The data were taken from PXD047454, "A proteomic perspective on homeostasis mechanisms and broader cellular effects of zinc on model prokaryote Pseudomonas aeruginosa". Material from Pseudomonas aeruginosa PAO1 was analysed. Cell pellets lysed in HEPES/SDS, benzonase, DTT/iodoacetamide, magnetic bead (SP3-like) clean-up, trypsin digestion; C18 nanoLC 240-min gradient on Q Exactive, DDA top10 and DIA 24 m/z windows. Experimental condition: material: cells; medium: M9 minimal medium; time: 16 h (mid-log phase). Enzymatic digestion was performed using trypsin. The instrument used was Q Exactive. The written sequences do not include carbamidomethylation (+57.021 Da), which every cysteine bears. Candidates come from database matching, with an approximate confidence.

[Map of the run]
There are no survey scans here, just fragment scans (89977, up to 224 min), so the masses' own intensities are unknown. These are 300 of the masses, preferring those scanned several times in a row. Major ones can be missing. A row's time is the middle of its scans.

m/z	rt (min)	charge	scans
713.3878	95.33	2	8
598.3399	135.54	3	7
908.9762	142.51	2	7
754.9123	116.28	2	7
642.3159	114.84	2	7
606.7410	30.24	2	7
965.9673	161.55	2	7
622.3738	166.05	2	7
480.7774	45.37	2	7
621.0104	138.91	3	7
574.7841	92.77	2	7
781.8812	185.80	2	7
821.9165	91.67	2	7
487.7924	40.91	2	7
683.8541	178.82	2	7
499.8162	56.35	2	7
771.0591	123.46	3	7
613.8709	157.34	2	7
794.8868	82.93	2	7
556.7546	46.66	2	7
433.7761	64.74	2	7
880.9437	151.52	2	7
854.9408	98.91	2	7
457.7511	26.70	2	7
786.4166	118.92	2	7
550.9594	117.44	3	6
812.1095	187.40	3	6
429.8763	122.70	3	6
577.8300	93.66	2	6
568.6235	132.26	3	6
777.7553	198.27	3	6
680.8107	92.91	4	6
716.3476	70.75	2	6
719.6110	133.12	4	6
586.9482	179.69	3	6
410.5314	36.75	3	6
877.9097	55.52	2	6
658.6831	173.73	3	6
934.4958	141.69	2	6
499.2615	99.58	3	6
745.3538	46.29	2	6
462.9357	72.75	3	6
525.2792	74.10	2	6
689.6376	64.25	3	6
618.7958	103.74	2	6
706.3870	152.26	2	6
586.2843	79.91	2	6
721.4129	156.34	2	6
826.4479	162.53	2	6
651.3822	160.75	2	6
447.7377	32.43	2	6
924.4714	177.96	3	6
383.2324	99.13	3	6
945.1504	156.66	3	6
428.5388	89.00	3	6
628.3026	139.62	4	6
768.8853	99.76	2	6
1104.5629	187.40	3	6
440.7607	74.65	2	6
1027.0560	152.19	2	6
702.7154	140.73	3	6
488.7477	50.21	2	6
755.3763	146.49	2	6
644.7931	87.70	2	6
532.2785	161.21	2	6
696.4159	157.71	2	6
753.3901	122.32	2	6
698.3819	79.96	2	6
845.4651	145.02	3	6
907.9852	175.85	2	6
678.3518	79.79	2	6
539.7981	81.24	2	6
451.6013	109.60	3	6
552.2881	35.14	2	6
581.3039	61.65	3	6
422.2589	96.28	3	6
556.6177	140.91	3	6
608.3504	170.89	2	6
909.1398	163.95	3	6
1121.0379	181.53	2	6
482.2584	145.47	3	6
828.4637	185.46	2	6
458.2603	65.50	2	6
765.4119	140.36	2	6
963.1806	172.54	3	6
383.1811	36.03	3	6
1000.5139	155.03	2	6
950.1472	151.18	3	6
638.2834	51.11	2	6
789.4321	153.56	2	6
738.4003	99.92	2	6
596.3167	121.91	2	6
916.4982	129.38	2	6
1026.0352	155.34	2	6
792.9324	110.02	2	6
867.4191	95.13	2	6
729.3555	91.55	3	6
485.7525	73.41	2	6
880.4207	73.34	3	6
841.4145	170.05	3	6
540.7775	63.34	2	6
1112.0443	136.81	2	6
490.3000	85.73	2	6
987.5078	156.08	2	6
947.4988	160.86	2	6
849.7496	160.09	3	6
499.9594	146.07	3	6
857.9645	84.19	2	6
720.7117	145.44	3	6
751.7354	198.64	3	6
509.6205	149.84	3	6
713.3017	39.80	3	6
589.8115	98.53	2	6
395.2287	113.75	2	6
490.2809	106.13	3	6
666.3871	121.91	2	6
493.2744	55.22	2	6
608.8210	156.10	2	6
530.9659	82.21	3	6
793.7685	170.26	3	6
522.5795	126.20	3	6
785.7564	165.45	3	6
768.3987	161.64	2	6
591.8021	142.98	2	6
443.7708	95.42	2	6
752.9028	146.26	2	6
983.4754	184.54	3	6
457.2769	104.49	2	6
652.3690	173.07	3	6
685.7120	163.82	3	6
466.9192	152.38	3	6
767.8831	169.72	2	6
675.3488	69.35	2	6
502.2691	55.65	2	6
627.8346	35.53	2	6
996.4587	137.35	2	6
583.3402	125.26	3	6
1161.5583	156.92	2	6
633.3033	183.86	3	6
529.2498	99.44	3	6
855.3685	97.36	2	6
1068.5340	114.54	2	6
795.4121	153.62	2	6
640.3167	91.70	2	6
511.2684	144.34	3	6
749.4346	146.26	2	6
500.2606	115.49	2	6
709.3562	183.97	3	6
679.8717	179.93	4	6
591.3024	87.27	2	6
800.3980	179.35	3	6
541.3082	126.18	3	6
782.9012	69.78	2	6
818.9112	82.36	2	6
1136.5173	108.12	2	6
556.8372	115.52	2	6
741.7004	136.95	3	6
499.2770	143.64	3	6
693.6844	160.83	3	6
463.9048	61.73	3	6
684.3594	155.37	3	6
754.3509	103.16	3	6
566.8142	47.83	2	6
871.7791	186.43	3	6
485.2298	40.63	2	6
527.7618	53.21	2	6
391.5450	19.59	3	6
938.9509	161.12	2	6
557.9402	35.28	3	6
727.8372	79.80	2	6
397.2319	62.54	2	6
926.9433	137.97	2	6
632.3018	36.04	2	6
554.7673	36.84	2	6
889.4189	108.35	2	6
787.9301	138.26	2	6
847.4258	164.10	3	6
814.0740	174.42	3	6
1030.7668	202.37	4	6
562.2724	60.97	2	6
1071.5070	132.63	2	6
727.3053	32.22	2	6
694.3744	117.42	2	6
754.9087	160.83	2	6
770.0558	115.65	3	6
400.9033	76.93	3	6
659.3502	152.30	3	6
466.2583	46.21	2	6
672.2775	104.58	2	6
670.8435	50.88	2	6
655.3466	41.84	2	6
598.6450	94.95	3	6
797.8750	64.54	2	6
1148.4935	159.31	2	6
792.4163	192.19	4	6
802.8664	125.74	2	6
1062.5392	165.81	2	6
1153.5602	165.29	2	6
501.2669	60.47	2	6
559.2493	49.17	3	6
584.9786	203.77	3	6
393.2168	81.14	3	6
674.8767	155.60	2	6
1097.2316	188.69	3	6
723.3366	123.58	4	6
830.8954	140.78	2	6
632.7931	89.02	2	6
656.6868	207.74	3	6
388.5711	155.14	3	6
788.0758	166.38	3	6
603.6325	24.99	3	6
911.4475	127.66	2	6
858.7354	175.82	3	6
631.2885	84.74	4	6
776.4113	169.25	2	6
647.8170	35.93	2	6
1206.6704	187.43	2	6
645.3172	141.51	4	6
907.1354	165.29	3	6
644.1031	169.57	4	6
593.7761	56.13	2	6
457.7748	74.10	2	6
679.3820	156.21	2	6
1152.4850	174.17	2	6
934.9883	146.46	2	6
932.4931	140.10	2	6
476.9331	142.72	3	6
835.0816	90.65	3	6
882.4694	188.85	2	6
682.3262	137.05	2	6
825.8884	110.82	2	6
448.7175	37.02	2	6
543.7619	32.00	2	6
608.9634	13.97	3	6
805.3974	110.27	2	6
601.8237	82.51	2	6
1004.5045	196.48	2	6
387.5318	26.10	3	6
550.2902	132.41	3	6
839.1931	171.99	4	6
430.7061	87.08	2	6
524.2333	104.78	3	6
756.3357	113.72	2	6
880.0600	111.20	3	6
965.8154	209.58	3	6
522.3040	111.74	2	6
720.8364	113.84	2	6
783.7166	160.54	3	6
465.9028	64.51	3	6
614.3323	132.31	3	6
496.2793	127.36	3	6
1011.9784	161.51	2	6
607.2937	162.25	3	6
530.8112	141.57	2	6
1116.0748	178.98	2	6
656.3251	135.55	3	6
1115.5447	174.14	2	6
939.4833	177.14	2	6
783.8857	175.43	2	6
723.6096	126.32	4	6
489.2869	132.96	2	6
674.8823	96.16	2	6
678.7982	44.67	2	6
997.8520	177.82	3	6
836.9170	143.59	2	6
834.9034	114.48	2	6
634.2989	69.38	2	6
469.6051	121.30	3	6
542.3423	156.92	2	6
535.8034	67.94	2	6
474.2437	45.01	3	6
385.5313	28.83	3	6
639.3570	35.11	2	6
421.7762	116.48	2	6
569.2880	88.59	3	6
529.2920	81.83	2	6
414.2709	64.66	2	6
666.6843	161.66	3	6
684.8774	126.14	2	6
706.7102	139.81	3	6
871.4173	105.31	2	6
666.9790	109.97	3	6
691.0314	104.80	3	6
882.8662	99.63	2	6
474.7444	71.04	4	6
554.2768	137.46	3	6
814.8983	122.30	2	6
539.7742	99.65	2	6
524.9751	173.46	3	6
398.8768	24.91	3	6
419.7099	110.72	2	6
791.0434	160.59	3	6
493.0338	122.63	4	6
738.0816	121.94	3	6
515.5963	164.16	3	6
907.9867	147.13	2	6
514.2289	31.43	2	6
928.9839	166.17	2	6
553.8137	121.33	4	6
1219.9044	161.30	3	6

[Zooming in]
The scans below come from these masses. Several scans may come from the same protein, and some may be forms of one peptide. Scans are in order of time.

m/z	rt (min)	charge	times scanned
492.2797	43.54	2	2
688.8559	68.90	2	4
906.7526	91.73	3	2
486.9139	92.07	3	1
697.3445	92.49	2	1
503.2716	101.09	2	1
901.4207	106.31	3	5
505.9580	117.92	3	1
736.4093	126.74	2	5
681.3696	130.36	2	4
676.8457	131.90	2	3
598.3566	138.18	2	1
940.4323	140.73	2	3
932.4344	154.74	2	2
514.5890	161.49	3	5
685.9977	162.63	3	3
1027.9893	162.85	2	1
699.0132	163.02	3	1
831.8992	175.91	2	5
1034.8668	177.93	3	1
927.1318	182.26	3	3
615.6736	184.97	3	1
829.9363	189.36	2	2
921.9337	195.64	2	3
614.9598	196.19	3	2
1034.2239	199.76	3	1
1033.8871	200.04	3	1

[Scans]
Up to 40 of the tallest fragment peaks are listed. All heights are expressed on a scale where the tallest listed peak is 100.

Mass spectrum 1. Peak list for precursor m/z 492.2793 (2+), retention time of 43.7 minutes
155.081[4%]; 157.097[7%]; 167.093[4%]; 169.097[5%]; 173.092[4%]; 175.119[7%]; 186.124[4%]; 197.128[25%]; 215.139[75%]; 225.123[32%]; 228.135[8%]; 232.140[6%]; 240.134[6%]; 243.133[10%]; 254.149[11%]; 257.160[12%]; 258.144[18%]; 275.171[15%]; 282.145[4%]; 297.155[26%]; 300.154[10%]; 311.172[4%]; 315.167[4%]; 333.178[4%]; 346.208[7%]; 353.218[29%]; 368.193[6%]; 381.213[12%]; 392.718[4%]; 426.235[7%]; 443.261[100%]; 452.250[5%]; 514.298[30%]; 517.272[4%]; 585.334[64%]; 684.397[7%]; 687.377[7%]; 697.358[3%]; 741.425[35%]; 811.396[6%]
Matches:
- ELGVAAPAQK, probability 0.99
Ions assigned:
int GV: 157.097
int AP: 169.097
a2: 215.139
b2-18: 225.123
int GVA: 228.135
int AAP: 240.134
b2: 243.133
y2-18: 257.160
y2-17: 258.144
y2: 275.171
b3-18: 282.145
int PAQ: 297.155
b3: 300.154
int AAPA: 311.172
y3: 346.208
int APAQ: 368.193
b4-18: 381.213
y4-17: 426.235
y4: 443.261
b5-18: 452.250
y5: 514.298
y6: 585.334
y7: 684.397
y8: 741.425

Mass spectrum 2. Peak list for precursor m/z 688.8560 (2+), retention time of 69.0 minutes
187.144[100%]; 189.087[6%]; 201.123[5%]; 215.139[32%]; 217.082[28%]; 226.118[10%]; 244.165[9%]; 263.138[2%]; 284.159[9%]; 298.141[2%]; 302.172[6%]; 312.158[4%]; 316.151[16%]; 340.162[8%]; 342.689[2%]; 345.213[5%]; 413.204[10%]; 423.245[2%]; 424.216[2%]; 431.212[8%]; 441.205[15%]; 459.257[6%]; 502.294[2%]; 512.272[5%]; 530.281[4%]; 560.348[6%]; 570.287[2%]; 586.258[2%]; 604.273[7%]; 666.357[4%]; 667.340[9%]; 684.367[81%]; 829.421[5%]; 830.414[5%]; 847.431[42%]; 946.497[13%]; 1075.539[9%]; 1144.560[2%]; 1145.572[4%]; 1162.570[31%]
Matches:
- TLSEVYPQNTPK, probability 0.99
Ions assigned:
a2: 187.144
int SE-28: 189.087
int LS: 201.123
b2: 215.139
int SE: 217.082
int PQ: 226.118
y2: 244.165
int VY: 263.138
b3-18: 284.159
int SEV-18: 298.141
b3: 302.172
int SEV: 316.151
int PQN: 340.162
y6^2+: 342.689
y3: 345.213
b4-18: 413.204
y7^2+: 424.216
b4: 431.212
int PQNT: 441.205
y4: 459.257
b5-18: 512.272
b5: 530.281
y5-17: 570.287
y6-18: 666.357
y6-17: 667.340
y6: 684.367
y7-18: 829.421
y7: 847.431
y8: 946.497
y9: 1075.539
y10-18: 1144.560
y10: 1162.570

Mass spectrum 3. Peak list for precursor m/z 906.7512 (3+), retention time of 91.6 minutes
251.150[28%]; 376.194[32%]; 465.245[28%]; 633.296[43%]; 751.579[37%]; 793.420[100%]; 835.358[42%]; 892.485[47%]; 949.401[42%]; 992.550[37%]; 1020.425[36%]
Matches:
- LHDVSQLVVNASNSSM[Oxidation]ANSDEQSNR, probability 0.90
Ions assigned:
b2: 251.150
y3: 376.194
b4: 465.245
y5: 633.296
b7: 793.420
y7: 835.358
b8: 892.485
y8: 949.401
y9: 1020.425

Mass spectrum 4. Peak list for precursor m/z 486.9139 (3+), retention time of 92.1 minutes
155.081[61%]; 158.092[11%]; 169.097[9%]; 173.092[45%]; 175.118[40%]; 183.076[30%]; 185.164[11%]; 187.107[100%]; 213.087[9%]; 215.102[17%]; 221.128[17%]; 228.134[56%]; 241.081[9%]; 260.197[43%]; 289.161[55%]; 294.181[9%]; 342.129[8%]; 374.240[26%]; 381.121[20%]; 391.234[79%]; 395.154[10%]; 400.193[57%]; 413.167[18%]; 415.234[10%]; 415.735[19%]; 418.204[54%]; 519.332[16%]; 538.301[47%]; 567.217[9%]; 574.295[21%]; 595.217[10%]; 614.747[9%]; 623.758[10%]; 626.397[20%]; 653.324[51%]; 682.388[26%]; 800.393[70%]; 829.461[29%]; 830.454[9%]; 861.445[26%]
Matches:
- EAQETAFYKPFK, probability 0.90
Ions assigned:
a2: 173.092
b2-18: 183.076
y2: 294.181
y3: 391.234
y6^2+: 415.234
y4: 519.332
y5: 682.388
y6: 829.461

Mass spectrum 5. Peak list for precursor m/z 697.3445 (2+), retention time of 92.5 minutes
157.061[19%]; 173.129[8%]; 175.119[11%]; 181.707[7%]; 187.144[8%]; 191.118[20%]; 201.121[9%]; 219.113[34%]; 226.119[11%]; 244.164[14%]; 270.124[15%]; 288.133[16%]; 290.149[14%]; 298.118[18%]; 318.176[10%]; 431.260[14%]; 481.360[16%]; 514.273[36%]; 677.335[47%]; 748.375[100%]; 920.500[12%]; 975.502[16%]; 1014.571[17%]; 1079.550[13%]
Matches:
- AFAENIAYGPANR, probability 0.99
Ions assigned:
y1: 175.119
a2: 191.118
b2: 219.113
int GPA: 226.119
b3: 290.149
y5: 514.273
y6: 677.335
y7: 748.375
y9: 975.502

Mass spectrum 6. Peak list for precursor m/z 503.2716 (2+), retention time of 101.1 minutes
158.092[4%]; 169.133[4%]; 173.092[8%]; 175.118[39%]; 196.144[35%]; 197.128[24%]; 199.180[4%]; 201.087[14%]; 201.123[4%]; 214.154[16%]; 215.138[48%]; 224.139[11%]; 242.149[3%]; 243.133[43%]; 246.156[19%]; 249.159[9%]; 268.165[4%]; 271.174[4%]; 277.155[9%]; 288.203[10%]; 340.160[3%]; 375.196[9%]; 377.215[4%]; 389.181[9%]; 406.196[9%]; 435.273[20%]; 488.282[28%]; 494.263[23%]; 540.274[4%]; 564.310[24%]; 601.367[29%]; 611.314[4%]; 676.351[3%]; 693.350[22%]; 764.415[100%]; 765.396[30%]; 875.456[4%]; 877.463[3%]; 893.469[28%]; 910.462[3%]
Matches:
- QLAEEFIR, probability 0.99
Ions assigned:
y1-17: 158.092
y1: 175.118
a2: 214.154
b2-18: 224.139
b2: 242.149
y2-17: 271.174
y2: 288.203
y3: 435.273
precursor-18^2+: 494.263
y4: 564.310
y5: 693.350
y7: 877.463

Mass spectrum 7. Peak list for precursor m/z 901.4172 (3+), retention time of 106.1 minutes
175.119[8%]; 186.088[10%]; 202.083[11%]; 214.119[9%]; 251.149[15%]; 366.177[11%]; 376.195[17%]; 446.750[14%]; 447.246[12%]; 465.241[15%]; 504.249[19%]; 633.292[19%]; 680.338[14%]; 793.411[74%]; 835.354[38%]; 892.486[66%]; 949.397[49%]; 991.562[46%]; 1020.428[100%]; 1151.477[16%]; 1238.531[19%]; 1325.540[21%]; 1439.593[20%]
Against scan 3, the neutral mass is about 16.00 Da lighter. Shared peaks include scan 3's b4, b7, b8, y3, y5, y7, y8 and y9.
Matches:
- LHDVSQLVVNASNSSMANSDEQSNR, probability 0.99
Ions assigned:
y1: 175.119
int NA: 186.088
int SN: 202.083
int VN: 214.119
b2: 251.149
b3: 366.177
y3: 376.195
b8^2+: 446.750
b4: 465.241
y4: 504.249
y5: 633.292
b6: 680.338
b7: 793.411
y7: 835.354
b8: 892.486
y8: 949.397
b9: 991.562
y9: 1020.428
y10: 1151.477
y11: 1238.531
y12: 1325.540
y13: 1439.593

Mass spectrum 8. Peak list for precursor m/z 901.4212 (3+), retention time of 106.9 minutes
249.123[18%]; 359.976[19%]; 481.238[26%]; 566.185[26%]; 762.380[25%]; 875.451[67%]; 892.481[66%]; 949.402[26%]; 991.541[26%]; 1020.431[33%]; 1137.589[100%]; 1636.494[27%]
Same precursor as scan 7. The peaks in common include that scan's b8, b9, y8 and y9.
Matches:
- LHDVSQLVVNASNSSMANSDEQSNR, probability 0.60
- anything else, probability 0.40
Ions assigned:
b8-17: 875.451
b8: 892.481
y8: 949.402
b9: 991.541
y9: 1020.431

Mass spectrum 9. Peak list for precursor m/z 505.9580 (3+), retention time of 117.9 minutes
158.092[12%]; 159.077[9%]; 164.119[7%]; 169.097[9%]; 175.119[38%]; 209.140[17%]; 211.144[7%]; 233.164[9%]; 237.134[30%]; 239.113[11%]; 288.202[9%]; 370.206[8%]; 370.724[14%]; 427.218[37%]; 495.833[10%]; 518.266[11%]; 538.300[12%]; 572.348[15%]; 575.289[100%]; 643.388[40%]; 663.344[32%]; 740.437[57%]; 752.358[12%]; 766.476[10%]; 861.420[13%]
Matches:
- HVPTIDLPAGQIVR, probability 0.90
Ions assigned:
y1-17: 158.092
int PA: 169.097
y1: 175.119
a2: 209.140
int LP: 211.144
b2: 237.134
int AGQI: 370.206
y7^2+: 370.724
int PTID: 427.218
y5: 572.348
y6: 643.388
b6: 663.344
y7: 740.437

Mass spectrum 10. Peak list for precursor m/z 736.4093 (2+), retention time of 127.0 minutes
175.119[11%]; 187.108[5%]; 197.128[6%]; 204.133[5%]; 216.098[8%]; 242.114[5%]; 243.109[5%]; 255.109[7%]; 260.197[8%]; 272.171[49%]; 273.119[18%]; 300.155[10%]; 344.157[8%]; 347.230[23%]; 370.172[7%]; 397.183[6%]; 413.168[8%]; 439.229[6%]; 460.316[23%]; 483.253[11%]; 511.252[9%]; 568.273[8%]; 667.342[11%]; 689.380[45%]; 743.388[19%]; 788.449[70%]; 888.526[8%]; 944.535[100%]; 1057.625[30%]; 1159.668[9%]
Matches:
- AAGNTLGVVGGDLSLK, probability 0.90
Ions assigned:
int NT: 216.098
int AGN: 243.109
int GNT-18: 255.109
y2: 260.197
int GNT: 273.119
int AGNT: 344.157
y3: 347.230
b5-18: 397.183
y4: 460.316
b6-17: 511.252
b7-17: 568.273
b8-17: 667.342
y7: 689.380
y8: 788.449
y10: 944.535
y11: 1057.625

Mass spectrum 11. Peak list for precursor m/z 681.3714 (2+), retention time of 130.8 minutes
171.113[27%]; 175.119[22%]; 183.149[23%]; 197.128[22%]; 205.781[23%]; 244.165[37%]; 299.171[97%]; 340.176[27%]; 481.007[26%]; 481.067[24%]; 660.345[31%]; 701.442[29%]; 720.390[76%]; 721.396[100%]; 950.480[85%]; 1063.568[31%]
Matches:
- AVQLTEPSEFLK, probability 0.90
Ions assigned:
b2: 171.113
b3: 299.171
y6: 720.390
b7-18: 721.396
y8: 950.480
y9: 1063.568

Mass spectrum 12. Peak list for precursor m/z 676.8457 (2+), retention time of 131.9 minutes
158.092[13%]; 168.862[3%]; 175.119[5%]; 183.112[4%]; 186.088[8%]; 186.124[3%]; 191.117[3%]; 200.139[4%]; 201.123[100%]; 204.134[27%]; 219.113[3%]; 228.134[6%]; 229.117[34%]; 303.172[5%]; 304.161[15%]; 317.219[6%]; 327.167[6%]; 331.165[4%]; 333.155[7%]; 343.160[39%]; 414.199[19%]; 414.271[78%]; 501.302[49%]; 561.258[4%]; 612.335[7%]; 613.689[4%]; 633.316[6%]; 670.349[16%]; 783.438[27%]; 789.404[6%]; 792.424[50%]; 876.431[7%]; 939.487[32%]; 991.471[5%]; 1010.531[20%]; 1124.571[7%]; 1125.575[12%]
Matches:
- DLNAFYQSPLGK, probability 0.99
Ions assigned:
int NA-28: 158.092
int NA: 186.088
y2-18: 186.124
int AF-28: 191.117
int LN-28: 200.139
a2: 201.123
y2: 204.134
int AF: 219.113
int LN: 228.134
b2: 229.117
y3: 317.219
int NAF: 333.155
b3: 343.160
b4: 414.199
y4: 414.271
y5: 501.302
b5: 561.258
y6-17: 612.335
y7: 792.424
y8: 939.487
y9: 1010.531
y10: 1124.571

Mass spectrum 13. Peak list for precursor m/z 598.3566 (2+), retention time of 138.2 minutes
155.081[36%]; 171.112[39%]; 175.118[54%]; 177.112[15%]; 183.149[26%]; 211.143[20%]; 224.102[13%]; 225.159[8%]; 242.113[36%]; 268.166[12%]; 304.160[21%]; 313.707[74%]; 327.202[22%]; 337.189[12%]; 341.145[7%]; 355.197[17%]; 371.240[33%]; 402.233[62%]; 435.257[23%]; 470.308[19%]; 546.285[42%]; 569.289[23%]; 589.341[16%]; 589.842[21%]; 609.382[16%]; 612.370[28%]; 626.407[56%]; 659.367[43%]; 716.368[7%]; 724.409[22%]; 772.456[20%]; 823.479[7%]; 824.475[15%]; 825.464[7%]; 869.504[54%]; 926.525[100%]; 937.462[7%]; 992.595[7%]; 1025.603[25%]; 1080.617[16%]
Matches:
- GLVGPLIIEER, probability 0.99
Ions assigned:
int GP: 155.081
b2: 171.112
y1: 175.118
int PL-28: 183.149
int PL: 211.143
int GPL: 268.166
y2: 304.160
b4: 327.202
y7^2+: 435.257
y4: 546.285
precursor-18^2+: 589.341
precursor-17^2+: 589.842
y5: 659.367
y6: 772.456
y7: 869.504
y8: 926.525
y9: 1025.603

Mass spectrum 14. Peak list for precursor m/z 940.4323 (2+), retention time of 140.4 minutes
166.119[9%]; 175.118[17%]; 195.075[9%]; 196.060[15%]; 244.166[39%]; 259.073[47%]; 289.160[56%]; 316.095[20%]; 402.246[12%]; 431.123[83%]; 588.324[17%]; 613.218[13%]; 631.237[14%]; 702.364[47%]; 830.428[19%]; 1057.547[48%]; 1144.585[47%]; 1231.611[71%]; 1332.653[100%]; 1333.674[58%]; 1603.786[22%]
Matches:
- EM[Oxidation]GDVTSSNIQNWLGGR, probability 0.99
Ions assigned:
y1: 175.118
b2-18: 259.073
y3: 289.160
b3-18: 316.095
y4: 402.246
b4-18: 431.123
y5: 588.324
b6-18: 631.237
y6: 702.364
y7: 830.428
y9: 1057.547
y10: 1144.585
y11: 1231.611
y12: 1332.653
y15: 1603.786

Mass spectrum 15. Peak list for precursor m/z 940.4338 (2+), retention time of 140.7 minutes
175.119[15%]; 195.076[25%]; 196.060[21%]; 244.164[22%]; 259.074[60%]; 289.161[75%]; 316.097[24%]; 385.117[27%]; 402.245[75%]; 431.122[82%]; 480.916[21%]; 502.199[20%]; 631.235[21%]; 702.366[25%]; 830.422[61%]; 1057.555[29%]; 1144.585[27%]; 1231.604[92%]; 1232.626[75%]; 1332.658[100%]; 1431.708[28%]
The same precursor as scan 14 and at about the same time. The peaks in common include scan 14's y3, y4, y6, y7, y9, y10, y11 and y12.
Matches:
- EM[Oxidation]GDVTSSNIQNWLGGR, probability 0.99
Ions assigned:
y1: 175.119
b2-18: 259.074
y3: 289.161
b3-18: 316.097
y4: 402.245
b4-18: 431.122
b6-18: 631.235
y6: 702.366
y7: 830.422
y9: 1057.555
y10: 1144.585
y11: 1231.604
y12: 1332.658
y13: 1431.708

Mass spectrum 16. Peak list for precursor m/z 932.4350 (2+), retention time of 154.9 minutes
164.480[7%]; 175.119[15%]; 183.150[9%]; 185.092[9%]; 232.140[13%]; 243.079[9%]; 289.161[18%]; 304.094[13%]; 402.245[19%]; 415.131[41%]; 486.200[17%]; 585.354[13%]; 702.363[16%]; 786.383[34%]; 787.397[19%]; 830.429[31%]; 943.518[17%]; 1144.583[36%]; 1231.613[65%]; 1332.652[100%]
Relative to scan 14, this peptide measures about 15.99 Da lighter. The peaks in common include scan 14's y1, y3, y4, y6, y7, y10, y11 and y12.
Matches:
- EMGDVTSSNIQNWLGGR, probability 0.99
Ions assigned:
y1: 175.119
y2: 232.140
b2-18: 243.079
y3: 289.161
int MGD: 304.094
y4: 402.245
b4-18: 415.131
y6: 702.363
y7: 830.429
y8: 943.518
y10: 1144.583
y11: 1231.613
y12: 1332.652

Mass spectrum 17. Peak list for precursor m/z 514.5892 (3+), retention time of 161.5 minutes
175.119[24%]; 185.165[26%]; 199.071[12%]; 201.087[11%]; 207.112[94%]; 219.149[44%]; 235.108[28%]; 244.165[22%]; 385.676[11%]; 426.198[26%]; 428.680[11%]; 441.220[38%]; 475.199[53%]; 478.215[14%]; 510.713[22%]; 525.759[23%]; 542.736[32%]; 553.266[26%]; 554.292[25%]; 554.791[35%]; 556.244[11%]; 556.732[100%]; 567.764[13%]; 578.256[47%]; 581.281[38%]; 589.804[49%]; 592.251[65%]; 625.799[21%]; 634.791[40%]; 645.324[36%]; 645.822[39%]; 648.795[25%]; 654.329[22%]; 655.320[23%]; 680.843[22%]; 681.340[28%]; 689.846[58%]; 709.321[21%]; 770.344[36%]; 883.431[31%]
Matches: unassigned

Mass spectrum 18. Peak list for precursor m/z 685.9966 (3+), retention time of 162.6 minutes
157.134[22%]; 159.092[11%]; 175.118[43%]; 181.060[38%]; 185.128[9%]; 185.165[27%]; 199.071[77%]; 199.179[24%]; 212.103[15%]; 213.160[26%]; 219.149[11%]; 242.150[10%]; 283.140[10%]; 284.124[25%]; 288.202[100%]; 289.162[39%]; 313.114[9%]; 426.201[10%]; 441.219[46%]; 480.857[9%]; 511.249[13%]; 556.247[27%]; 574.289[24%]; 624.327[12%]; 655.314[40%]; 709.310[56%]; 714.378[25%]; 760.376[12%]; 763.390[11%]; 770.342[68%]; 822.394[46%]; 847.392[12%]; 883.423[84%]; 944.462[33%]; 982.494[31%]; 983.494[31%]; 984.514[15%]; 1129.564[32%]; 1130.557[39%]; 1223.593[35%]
Matches:
- FGSQFYVPNAPSWGLDNR selected as M+1, probability 0.90
Ions assigned:
imm(W): 159.092
y1: 175.118
y2: 289.162
y5: 574.289
y6: 760.376
y7: 847.392
y8: 944.462

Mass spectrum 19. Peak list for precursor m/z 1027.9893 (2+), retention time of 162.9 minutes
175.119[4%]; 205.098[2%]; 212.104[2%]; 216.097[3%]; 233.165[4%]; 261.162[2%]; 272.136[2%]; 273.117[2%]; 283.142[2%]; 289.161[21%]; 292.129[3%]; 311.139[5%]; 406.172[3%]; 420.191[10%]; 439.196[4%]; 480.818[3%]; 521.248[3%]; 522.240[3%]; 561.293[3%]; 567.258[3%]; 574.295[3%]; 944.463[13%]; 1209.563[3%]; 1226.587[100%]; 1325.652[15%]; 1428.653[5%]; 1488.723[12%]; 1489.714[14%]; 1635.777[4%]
Matches:
- FGSQFYVPNAPSWGLDNR, probability 0.99
Ions assigned:
y1: 175.119
b2: 205.098
int PN: 212.104
int SQ: 216.097
y2-17: 272.136
int GSQ: 273.117
int PNA: 283.142
y2: 289.161
b3: 292.129
int FY: 311.139
b4: 420.191
int QFY: 439.196
b5: 567.258
y5: 574.295
y8: 944.463
y11-17: 1209.563
y11: 1226.587
y12: 1325.652
y13: 1488.723
y13 iso1: 1489.714
y14: 1635.777

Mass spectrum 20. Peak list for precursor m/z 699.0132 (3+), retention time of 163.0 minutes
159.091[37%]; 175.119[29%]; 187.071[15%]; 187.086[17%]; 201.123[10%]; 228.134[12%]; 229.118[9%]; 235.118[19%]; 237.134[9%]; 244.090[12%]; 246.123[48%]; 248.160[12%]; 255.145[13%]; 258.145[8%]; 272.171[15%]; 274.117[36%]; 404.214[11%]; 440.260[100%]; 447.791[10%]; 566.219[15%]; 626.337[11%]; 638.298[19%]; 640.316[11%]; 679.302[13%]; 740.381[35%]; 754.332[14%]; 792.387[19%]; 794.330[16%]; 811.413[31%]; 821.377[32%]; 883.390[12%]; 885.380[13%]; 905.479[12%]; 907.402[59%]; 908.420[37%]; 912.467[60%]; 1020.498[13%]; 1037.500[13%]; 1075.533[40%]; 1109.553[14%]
Matches:
- DPHDTDLLLYTANWPAPR, probability 0.98
Ions assigned:
imm(W): 159.091
y1: 175.119
int DL-28: 201.123
int DL: 229.118
int PH: 235.118
y2-17: 255.145
y2: 272.171
y4: 440.260
b5: 566.219
y5: 626.337
int PHDTDL: 679.302
y6: 740.381
b7: 794.330
y7: 811.413
y8: 912.467
b9: 1020.498
y9: 1075.533

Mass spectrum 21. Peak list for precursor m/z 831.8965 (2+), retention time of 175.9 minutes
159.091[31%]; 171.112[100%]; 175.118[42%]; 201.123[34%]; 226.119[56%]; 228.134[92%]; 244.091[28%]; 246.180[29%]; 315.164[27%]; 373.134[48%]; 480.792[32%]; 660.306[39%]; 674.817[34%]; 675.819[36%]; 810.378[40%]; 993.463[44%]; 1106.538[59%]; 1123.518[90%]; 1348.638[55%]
Matches:
- VAGSPQGWADFWDVK, probability 0.90
Ions assigned:
imm(W): 159.091
b2: 171.112
int PQ: 226.119
b3: 228.134
y2: 246.180
b4: 315.164
y11^2+: 674.817
y9: 1123.518
y11: 1348.638

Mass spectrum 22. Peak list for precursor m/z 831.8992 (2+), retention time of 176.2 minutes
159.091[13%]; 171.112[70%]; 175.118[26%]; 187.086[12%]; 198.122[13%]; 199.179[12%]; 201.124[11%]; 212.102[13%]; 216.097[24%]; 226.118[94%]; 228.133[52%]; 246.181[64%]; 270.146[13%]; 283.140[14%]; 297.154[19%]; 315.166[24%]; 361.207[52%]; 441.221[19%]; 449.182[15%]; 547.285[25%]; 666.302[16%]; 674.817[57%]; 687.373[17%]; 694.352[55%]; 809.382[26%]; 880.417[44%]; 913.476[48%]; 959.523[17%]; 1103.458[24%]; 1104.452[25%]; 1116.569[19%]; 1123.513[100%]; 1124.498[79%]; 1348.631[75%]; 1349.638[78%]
The same precursor as scan 21 and at about the same time. The peaks in common include scan 21's b2, b3, b4, y2, y9, y11 and y11^2+.
Matches:
- VAGSPQGWADFWDVK, probability 0.99
Ions assigned:
imm(W): 159.091
b2: 171.112
int PQ-28: 198.122
int AGS: 216.097
int PQ: 226.118
b3: 228.133
y2: 246.181
int PQG: 283.140
b4-18: 297.154
b4: 315.166
y3: 361.207
int DFW: 449.182
y4: 547.285
y11-17^2+: 666.302
y11^2+: 674.817
y5: 694.352
y6: 809.382
y7: 880.417
y9: 1123.513
y11: 1348.631
y11 iso1: 1349.638

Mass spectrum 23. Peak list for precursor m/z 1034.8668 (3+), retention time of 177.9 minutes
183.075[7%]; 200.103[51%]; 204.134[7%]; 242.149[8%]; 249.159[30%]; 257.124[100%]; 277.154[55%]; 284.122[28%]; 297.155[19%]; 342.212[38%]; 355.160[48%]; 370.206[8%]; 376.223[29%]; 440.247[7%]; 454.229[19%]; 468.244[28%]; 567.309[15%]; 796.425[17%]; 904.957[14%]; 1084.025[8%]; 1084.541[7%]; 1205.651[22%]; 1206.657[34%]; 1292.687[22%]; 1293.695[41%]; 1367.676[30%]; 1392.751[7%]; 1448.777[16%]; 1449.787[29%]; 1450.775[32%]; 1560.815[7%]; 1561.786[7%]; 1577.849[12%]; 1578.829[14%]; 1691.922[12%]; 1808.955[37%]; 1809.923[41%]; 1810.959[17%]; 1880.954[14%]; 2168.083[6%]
Matches:
- AQGIPADAIVAESAPAQFEVNLNHVNDALK, probability 0.60
- anything else, probability 0.40
Ions assigned:
b2-17: 183.075
b2: 200.103
b3: 257.124
int PAD: 284.122
int PAQ: 297.155
a4: 342.212
int PADA: 355.160
b4: 370.206
int PADAI: 468.244
int PADAIV: 567.309
y7: 796.425
y16^2+: 904.957
y20^2+: 1084.025
y16: 1808.955

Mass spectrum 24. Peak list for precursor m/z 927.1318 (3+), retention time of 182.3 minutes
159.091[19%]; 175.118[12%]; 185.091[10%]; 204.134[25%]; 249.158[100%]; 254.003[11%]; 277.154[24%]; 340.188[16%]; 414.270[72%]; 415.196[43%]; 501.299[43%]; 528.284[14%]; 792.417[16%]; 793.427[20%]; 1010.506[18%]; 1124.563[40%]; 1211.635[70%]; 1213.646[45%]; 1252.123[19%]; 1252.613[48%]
Against scan 12, this peptide measures about 1426.70 Da heavier. The peaks in common include scan 12's y2, y4, y5, y7 and y10.
Matches:
- LYTTNFTESELKDLNAFYQSPLGK, probability 0.90
Ions assigned:
int SP: 185.091
y2: 204.134
a2: 249.158
b2: 277.154
y4: 414.270
y5: 501.299
y7: 792.417
y10: 1124.563
y22^2+: 1252.123

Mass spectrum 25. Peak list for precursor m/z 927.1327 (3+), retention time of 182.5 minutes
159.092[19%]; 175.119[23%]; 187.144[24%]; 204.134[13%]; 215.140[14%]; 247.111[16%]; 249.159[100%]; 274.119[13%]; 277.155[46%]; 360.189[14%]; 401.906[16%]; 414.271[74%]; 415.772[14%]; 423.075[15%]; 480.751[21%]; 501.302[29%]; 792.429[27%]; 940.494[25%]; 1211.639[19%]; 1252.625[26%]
Same precursor as scan 24 and at about the same time. The peaks in common include scan 24's b2, y2, y4, y5 and y7.
Matches:
- LYTTNFTESELKDLNAFYQSPLGK, probability 0.60
- anything else, probability 0.40
Ions assigned:
y2: 204.134
a2: 249.159
b2: 277.155
b3-18: 360.189
y4: 414.271
y5: 501.302
y7: 792.429

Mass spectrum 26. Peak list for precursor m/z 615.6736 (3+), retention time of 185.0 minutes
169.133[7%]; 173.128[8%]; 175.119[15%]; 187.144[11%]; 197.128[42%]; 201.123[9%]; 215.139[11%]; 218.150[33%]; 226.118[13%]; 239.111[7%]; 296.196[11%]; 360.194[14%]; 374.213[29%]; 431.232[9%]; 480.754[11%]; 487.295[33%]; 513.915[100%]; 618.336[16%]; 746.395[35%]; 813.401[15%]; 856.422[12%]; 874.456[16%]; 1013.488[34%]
Matches:
- LTVPVYAQVQQMLAQR, probability 0.90
Ions assigned:
int TV-28: 173.128
y1: 175.119
a2: 187.144
b2-18: 197.128
int TV: 201.123
b2: 215.139
b3-18: 296.196
y3: 374.213
y4: 487.295
y5: 618.336
y6: 746.395
y7: 874.456

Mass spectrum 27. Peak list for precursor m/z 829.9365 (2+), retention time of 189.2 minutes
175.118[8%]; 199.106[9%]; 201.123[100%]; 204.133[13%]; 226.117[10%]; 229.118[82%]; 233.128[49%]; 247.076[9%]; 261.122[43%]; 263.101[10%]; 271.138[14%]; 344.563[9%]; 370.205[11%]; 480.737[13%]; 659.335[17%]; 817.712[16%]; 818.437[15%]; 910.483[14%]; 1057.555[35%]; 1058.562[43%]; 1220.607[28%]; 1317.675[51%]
Matches:
- DIIPYFTDTYLLGK, probability 0.90
Ions assigned:
a2: 201.123
y2: 204.133
b2: 229.118
int PY-28: 233.128
int PY: 261.122
y11^2+: 659.335
y8: 910.483
y9: 1057.555
y9 iso1: 1058.562
y10: 1220.607
y11: 1317.675

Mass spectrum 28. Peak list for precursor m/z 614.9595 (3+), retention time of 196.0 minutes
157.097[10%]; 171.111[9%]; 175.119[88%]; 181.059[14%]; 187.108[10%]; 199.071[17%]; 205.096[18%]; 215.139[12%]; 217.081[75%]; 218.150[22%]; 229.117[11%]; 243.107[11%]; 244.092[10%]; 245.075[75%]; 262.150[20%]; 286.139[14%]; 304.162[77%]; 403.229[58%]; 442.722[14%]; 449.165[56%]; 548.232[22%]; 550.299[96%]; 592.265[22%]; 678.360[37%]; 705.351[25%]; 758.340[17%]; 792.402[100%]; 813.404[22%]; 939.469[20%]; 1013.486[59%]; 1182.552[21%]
Matches:
- DEFGVLGDAFNQFVER, probability 0.99
Ions assigned:
int GV: 157.097
int LG: 171.111
y1: 175.119
int FG: 205.096
a2: 217.081
int VE: 229.117
int NQ: 243.107
int GDA: 244.092
b2: 245.075
int LGD: 286.139
y2: 304.162
y3: 403.229
b4: 449.165
b5: 548.232
y4: 550.299
y5: 678.360
y6: 792.402
y7: 939.469
y10: 1182.552

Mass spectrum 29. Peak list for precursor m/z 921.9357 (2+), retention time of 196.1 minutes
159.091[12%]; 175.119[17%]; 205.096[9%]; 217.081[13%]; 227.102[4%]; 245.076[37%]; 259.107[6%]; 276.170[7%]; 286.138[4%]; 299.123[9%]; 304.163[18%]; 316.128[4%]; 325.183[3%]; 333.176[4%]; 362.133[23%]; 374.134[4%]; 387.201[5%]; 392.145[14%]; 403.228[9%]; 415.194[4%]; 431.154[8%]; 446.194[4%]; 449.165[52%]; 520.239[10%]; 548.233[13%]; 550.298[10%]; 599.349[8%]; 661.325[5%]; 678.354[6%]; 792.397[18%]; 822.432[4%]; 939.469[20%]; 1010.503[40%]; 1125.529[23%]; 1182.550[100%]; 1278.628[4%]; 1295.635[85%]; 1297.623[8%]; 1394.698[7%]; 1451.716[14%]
Same neutral mass as scan 28, at another charge and at about the same time. Recurring here: scan 28's y1, y2, y3, y4, y5, y6, y7 and y10.
Matches:
- DEFGVLGDAFNQFVER, probability 0.99
Ions assigned:
y1: 175.119
int FG: 205.096
a2: 217.081
b2: 245.076
int LGD: 286.138
y2: 304.163
b3-18: 374.134
b3: 392.145
y3: 403.228
b4-18: 431.154
b4: 449.165
a5: 520.239
b5: 548.233
y4: 550.298
y5: 678.354
y6: 792.397
y7: 939.469
y8: 1010.503
y9: 1125.529
y10: 1182.550
y11: 1295.635
y12: 1394.698
y13: 1451.716

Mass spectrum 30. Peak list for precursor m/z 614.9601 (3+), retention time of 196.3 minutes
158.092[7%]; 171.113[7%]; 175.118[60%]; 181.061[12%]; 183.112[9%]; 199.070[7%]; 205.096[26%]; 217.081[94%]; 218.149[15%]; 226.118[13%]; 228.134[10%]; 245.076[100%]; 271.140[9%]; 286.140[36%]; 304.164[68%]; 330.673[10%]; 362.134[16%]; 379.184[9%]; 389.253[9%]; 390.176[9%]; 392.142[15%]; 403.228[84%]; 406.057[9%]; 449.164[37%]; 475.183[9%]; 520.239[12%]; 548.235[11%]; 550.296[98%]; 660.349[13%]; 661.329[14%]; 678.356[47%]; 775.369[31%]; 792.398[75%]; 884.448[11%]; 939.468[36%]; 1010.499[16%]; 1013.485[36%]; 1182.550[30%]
The same neutral mass as scan 29, at another charge and at about the same time. Recurring here: that scan's y2, y3, y4, y5, y6, y7, y8 and y10.
Matches:
- DEFGVLGDAFNQFVER, probability 0.99
Ions assigned:
y1-17: 158.092
int LG: 171.113
y1: 175.118
int FG: 205.096
a2: 217.081
b2: 245.076
int LGD: 286.140
y2: 304.164
y5-18^2+: 330.673
int FNQ: 390.176
b3: 392.142
y3: 403.228
b4: 449.164
a5: 520.239
b5: 548.235
y4: 550.296
y5-18: 660.349
y5: 678.356
y6-17: 775.369
y6: 792.398
y7: 939.468
y8: 1010.499
y10: 1182.550

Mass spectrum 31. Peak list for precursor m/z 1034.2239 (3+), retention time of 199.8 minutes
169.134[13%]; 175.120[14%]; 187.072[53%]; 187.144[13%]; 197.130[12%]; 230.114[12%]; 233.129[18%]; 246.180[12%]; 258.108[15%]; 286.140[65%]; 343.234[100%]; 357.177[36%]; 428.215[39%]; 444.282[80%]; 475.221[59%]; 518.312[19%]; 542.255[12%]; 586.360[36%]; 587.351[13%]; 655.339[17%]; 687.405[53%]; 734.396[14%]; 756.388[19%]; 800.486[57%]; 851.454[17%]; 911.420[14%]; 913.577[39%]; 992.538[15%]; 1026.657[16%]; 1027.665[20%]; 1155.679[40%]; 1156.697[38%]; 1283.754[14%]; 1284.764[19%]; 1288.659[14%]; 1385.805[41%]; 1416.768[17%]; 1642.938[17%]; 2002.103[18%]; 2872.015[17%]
Matches:
- DAVAAGGLTLTEPYVDAATQELIITAATPVK selected as M+1, probability 0.99
Ions assigned:
int PV-28: 169.134
b2: 187.072
int PV: 197.130
int TQ: 230.114
y2: 246.180
int QE: 258.108
b3: 286.140
y3: 343.234
b4: 357.177
b5: 428.215
y4: 444.282
int PYVD: 475.221
b7: 542.255
y6: 586.360
b8: 655.339
y7: 687.405
b9: 756.388
y8: 800.486
b10-18: 851.454
y9: 913.577
y19-17^2+: 992.538
y10: 1026.657
y10 iso1: 1027.665
y12: 1283.754
y12 iso1: 1284.764

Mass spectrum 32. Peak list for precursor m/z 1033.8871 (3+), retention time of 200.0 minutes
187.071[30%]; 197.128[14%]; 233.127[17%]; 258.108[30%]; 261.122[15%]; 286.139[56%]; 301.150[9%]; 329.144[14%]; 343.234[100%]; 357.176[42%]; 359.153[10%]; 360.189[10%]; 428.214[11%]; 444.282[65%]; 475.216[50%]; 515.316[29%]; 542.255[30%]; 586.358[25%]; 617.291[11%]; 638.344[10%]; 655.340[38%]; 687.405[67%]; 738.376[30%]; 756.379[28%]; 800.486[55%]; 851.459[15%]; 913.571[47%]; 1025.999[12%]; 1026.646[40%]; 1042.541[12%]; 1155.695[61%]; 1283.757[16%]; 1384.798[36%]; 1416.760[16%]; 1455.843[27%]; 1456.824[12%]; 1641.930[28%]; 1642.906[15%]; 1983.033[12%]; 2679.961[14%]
Matches:
- DAVAAGGLTLTEPYVDAATQELIITAATPVK, probability 0.99
Ions assigned:
b2: 187.071
int PV: 197.128
int PY-28: 233.127
int QE: 258.108
int PY: 261.122
b3: 286.139
int ATQ: 301.150
y3: 343.234
b4: 357.176
int TQE: 359.153
int PYV: 360.189
b5: 428.214
y4: 444.282
int PYVD: 475.216
y5: 515.316
b7: 542.255
y6: 586.358
int PYVDAA: 617.291
b8: 655.340
y7: 687.405
b9-18: 738.376
b9: 756.379
y8: 800.486
b10-18: 851.459
y9: 913.571
y10: 1026.646
y11: 1155.695
y12: 1283.757
y13: 1384.798
y14: 1455.843

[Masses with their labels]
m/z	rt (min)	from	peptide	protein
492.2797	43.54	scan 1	ELGVAAPAQK	DUF2059 domain-containing protein (Q9I585)
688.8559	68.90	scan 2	TLSEVYPQNTPK	pctA
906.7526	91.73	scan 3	LHDVSQLVVNASNSSM[Oxidation]ANSDEQSNR	pctA
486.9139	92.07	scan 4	EAQETAFYKPFK	Probable binding protein component of ABC transporter (Q9I5T6)
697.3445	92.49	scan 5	AFAENIAYGPANR	Probable binding protein component of ABC transporter (Q9I5T6)
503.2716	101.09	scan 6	QLAEEFIR	Probable binding protein component of ABC transporter (Q9I5T6)
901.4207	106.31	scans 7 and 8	LHDVSQLVVNASNSSMANSDEQSNR	pctA
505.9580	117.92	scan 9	HVPTIDLPAGQIVR	Probable metallo-oxidoreductase (Q9HXM7)
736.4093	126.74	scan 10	AAGNTLGVVGGDLSLK	pctA
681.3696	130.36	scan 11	AVQLTEPSEFLK	spuI
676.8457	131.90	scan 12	DLNAFYQSPLGK	DUF2059 domain-containing protein (Q9I585)
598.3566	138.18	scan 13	GLVGPLIIEER	Probable metallo-oxidoreductase (Q9HXM7)
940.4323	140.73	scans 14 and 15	EM[Oxidation]GDVTSSNIQNWLGGR	pctA
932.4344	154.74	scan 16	EMGDVTSSNIQNWLGGR	pctA
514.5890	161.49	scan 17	unlabelled	-
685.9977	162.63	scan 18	FGSQFYVPNAPSWGLDNR selected as M+1	spuI
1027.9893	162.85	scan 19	FGSQFYVPNAPSWGLDNR	spuI
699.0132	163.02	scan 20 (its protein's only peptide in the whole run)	DPHDTDLLLYTANWPAPR	Omega-amidase YafV (Q9HXK0) (rests on one peptide)
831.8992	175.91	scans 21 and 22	VAGSPQGWADFWDVK	Probable binding protein component of ABC transporter (Q9I5T6)
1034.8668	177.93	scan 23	AQGIPADAIVAESAPAQFEVNLNHVNDALK (uncertain)	spuI, if the peptide is right
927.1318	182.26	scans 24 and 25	LYTTNFTESELKDLNAFYQSPLGK	DUF2059 domain-containing protein (Q9I585)
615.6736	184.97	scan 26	LTVPVYAQVQQMLAQR	DUF2059 domain-containing protein (Q9I585)
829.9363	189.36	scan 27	DIIPYFTDTYLLGK	Probable metallo-oxidoreductase (Q9HXM7)
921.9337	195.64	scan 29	DEFGVLGDAFNQFVER	pctA
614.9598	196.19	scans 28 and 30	DEFGVLGDAFNQFVER	pctA
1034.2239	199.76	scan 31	DAVAAGGLTLTEPYVDAATQELIITAATPVK selected as M+1	pctA
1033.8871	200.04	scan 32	DAVAAGGLTLTEPYVDAATQELIITAATPVK	pctA

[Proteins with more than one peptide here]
- Scans 1, 12, 24 and 26: 4 peptides of DUF2059 domain-containing protein (PA0856, Q9I585). These scans cover residues 54-69, 110-133 and 171-180 of its 182 residues. Scan 25 may belong here too.
- Scans 2, 3, 7, 10, 14, 15, 16, 28, 29, 30, 31 and 32: 6 peptides of Methyl-accepting chemotaxis protein PctA (pctA, G3XD24). These scans cover residues 48-64, 131-177, 215-226, 331-346 and 361-385 of its 629 residues. Scan 8 may belong here too.
- Scans 4, 5, 6, 21 and 22: 4 peptides of Probable binding protein component of ABC transporter (PA0602, Q9I5T6). These scans cover residues 36-47, 136-150, 266-273 and 283-295 of its 344 residues.
- Scans 9, 13 and 27: 3 peptides of Probable metallo-oxidoreductase (PA3768, Q9HXM7). These scans cover residues 148-158, 207-220 and 408-421 of its 463 residues.
- Scans 11, 18 and 19: 2 peptides of Probable glutamine synthetase (spuI, Q9I6J5). These scans cover residues 7-18 and 321-338 of its 458 residues. Scan 23 may belong here too.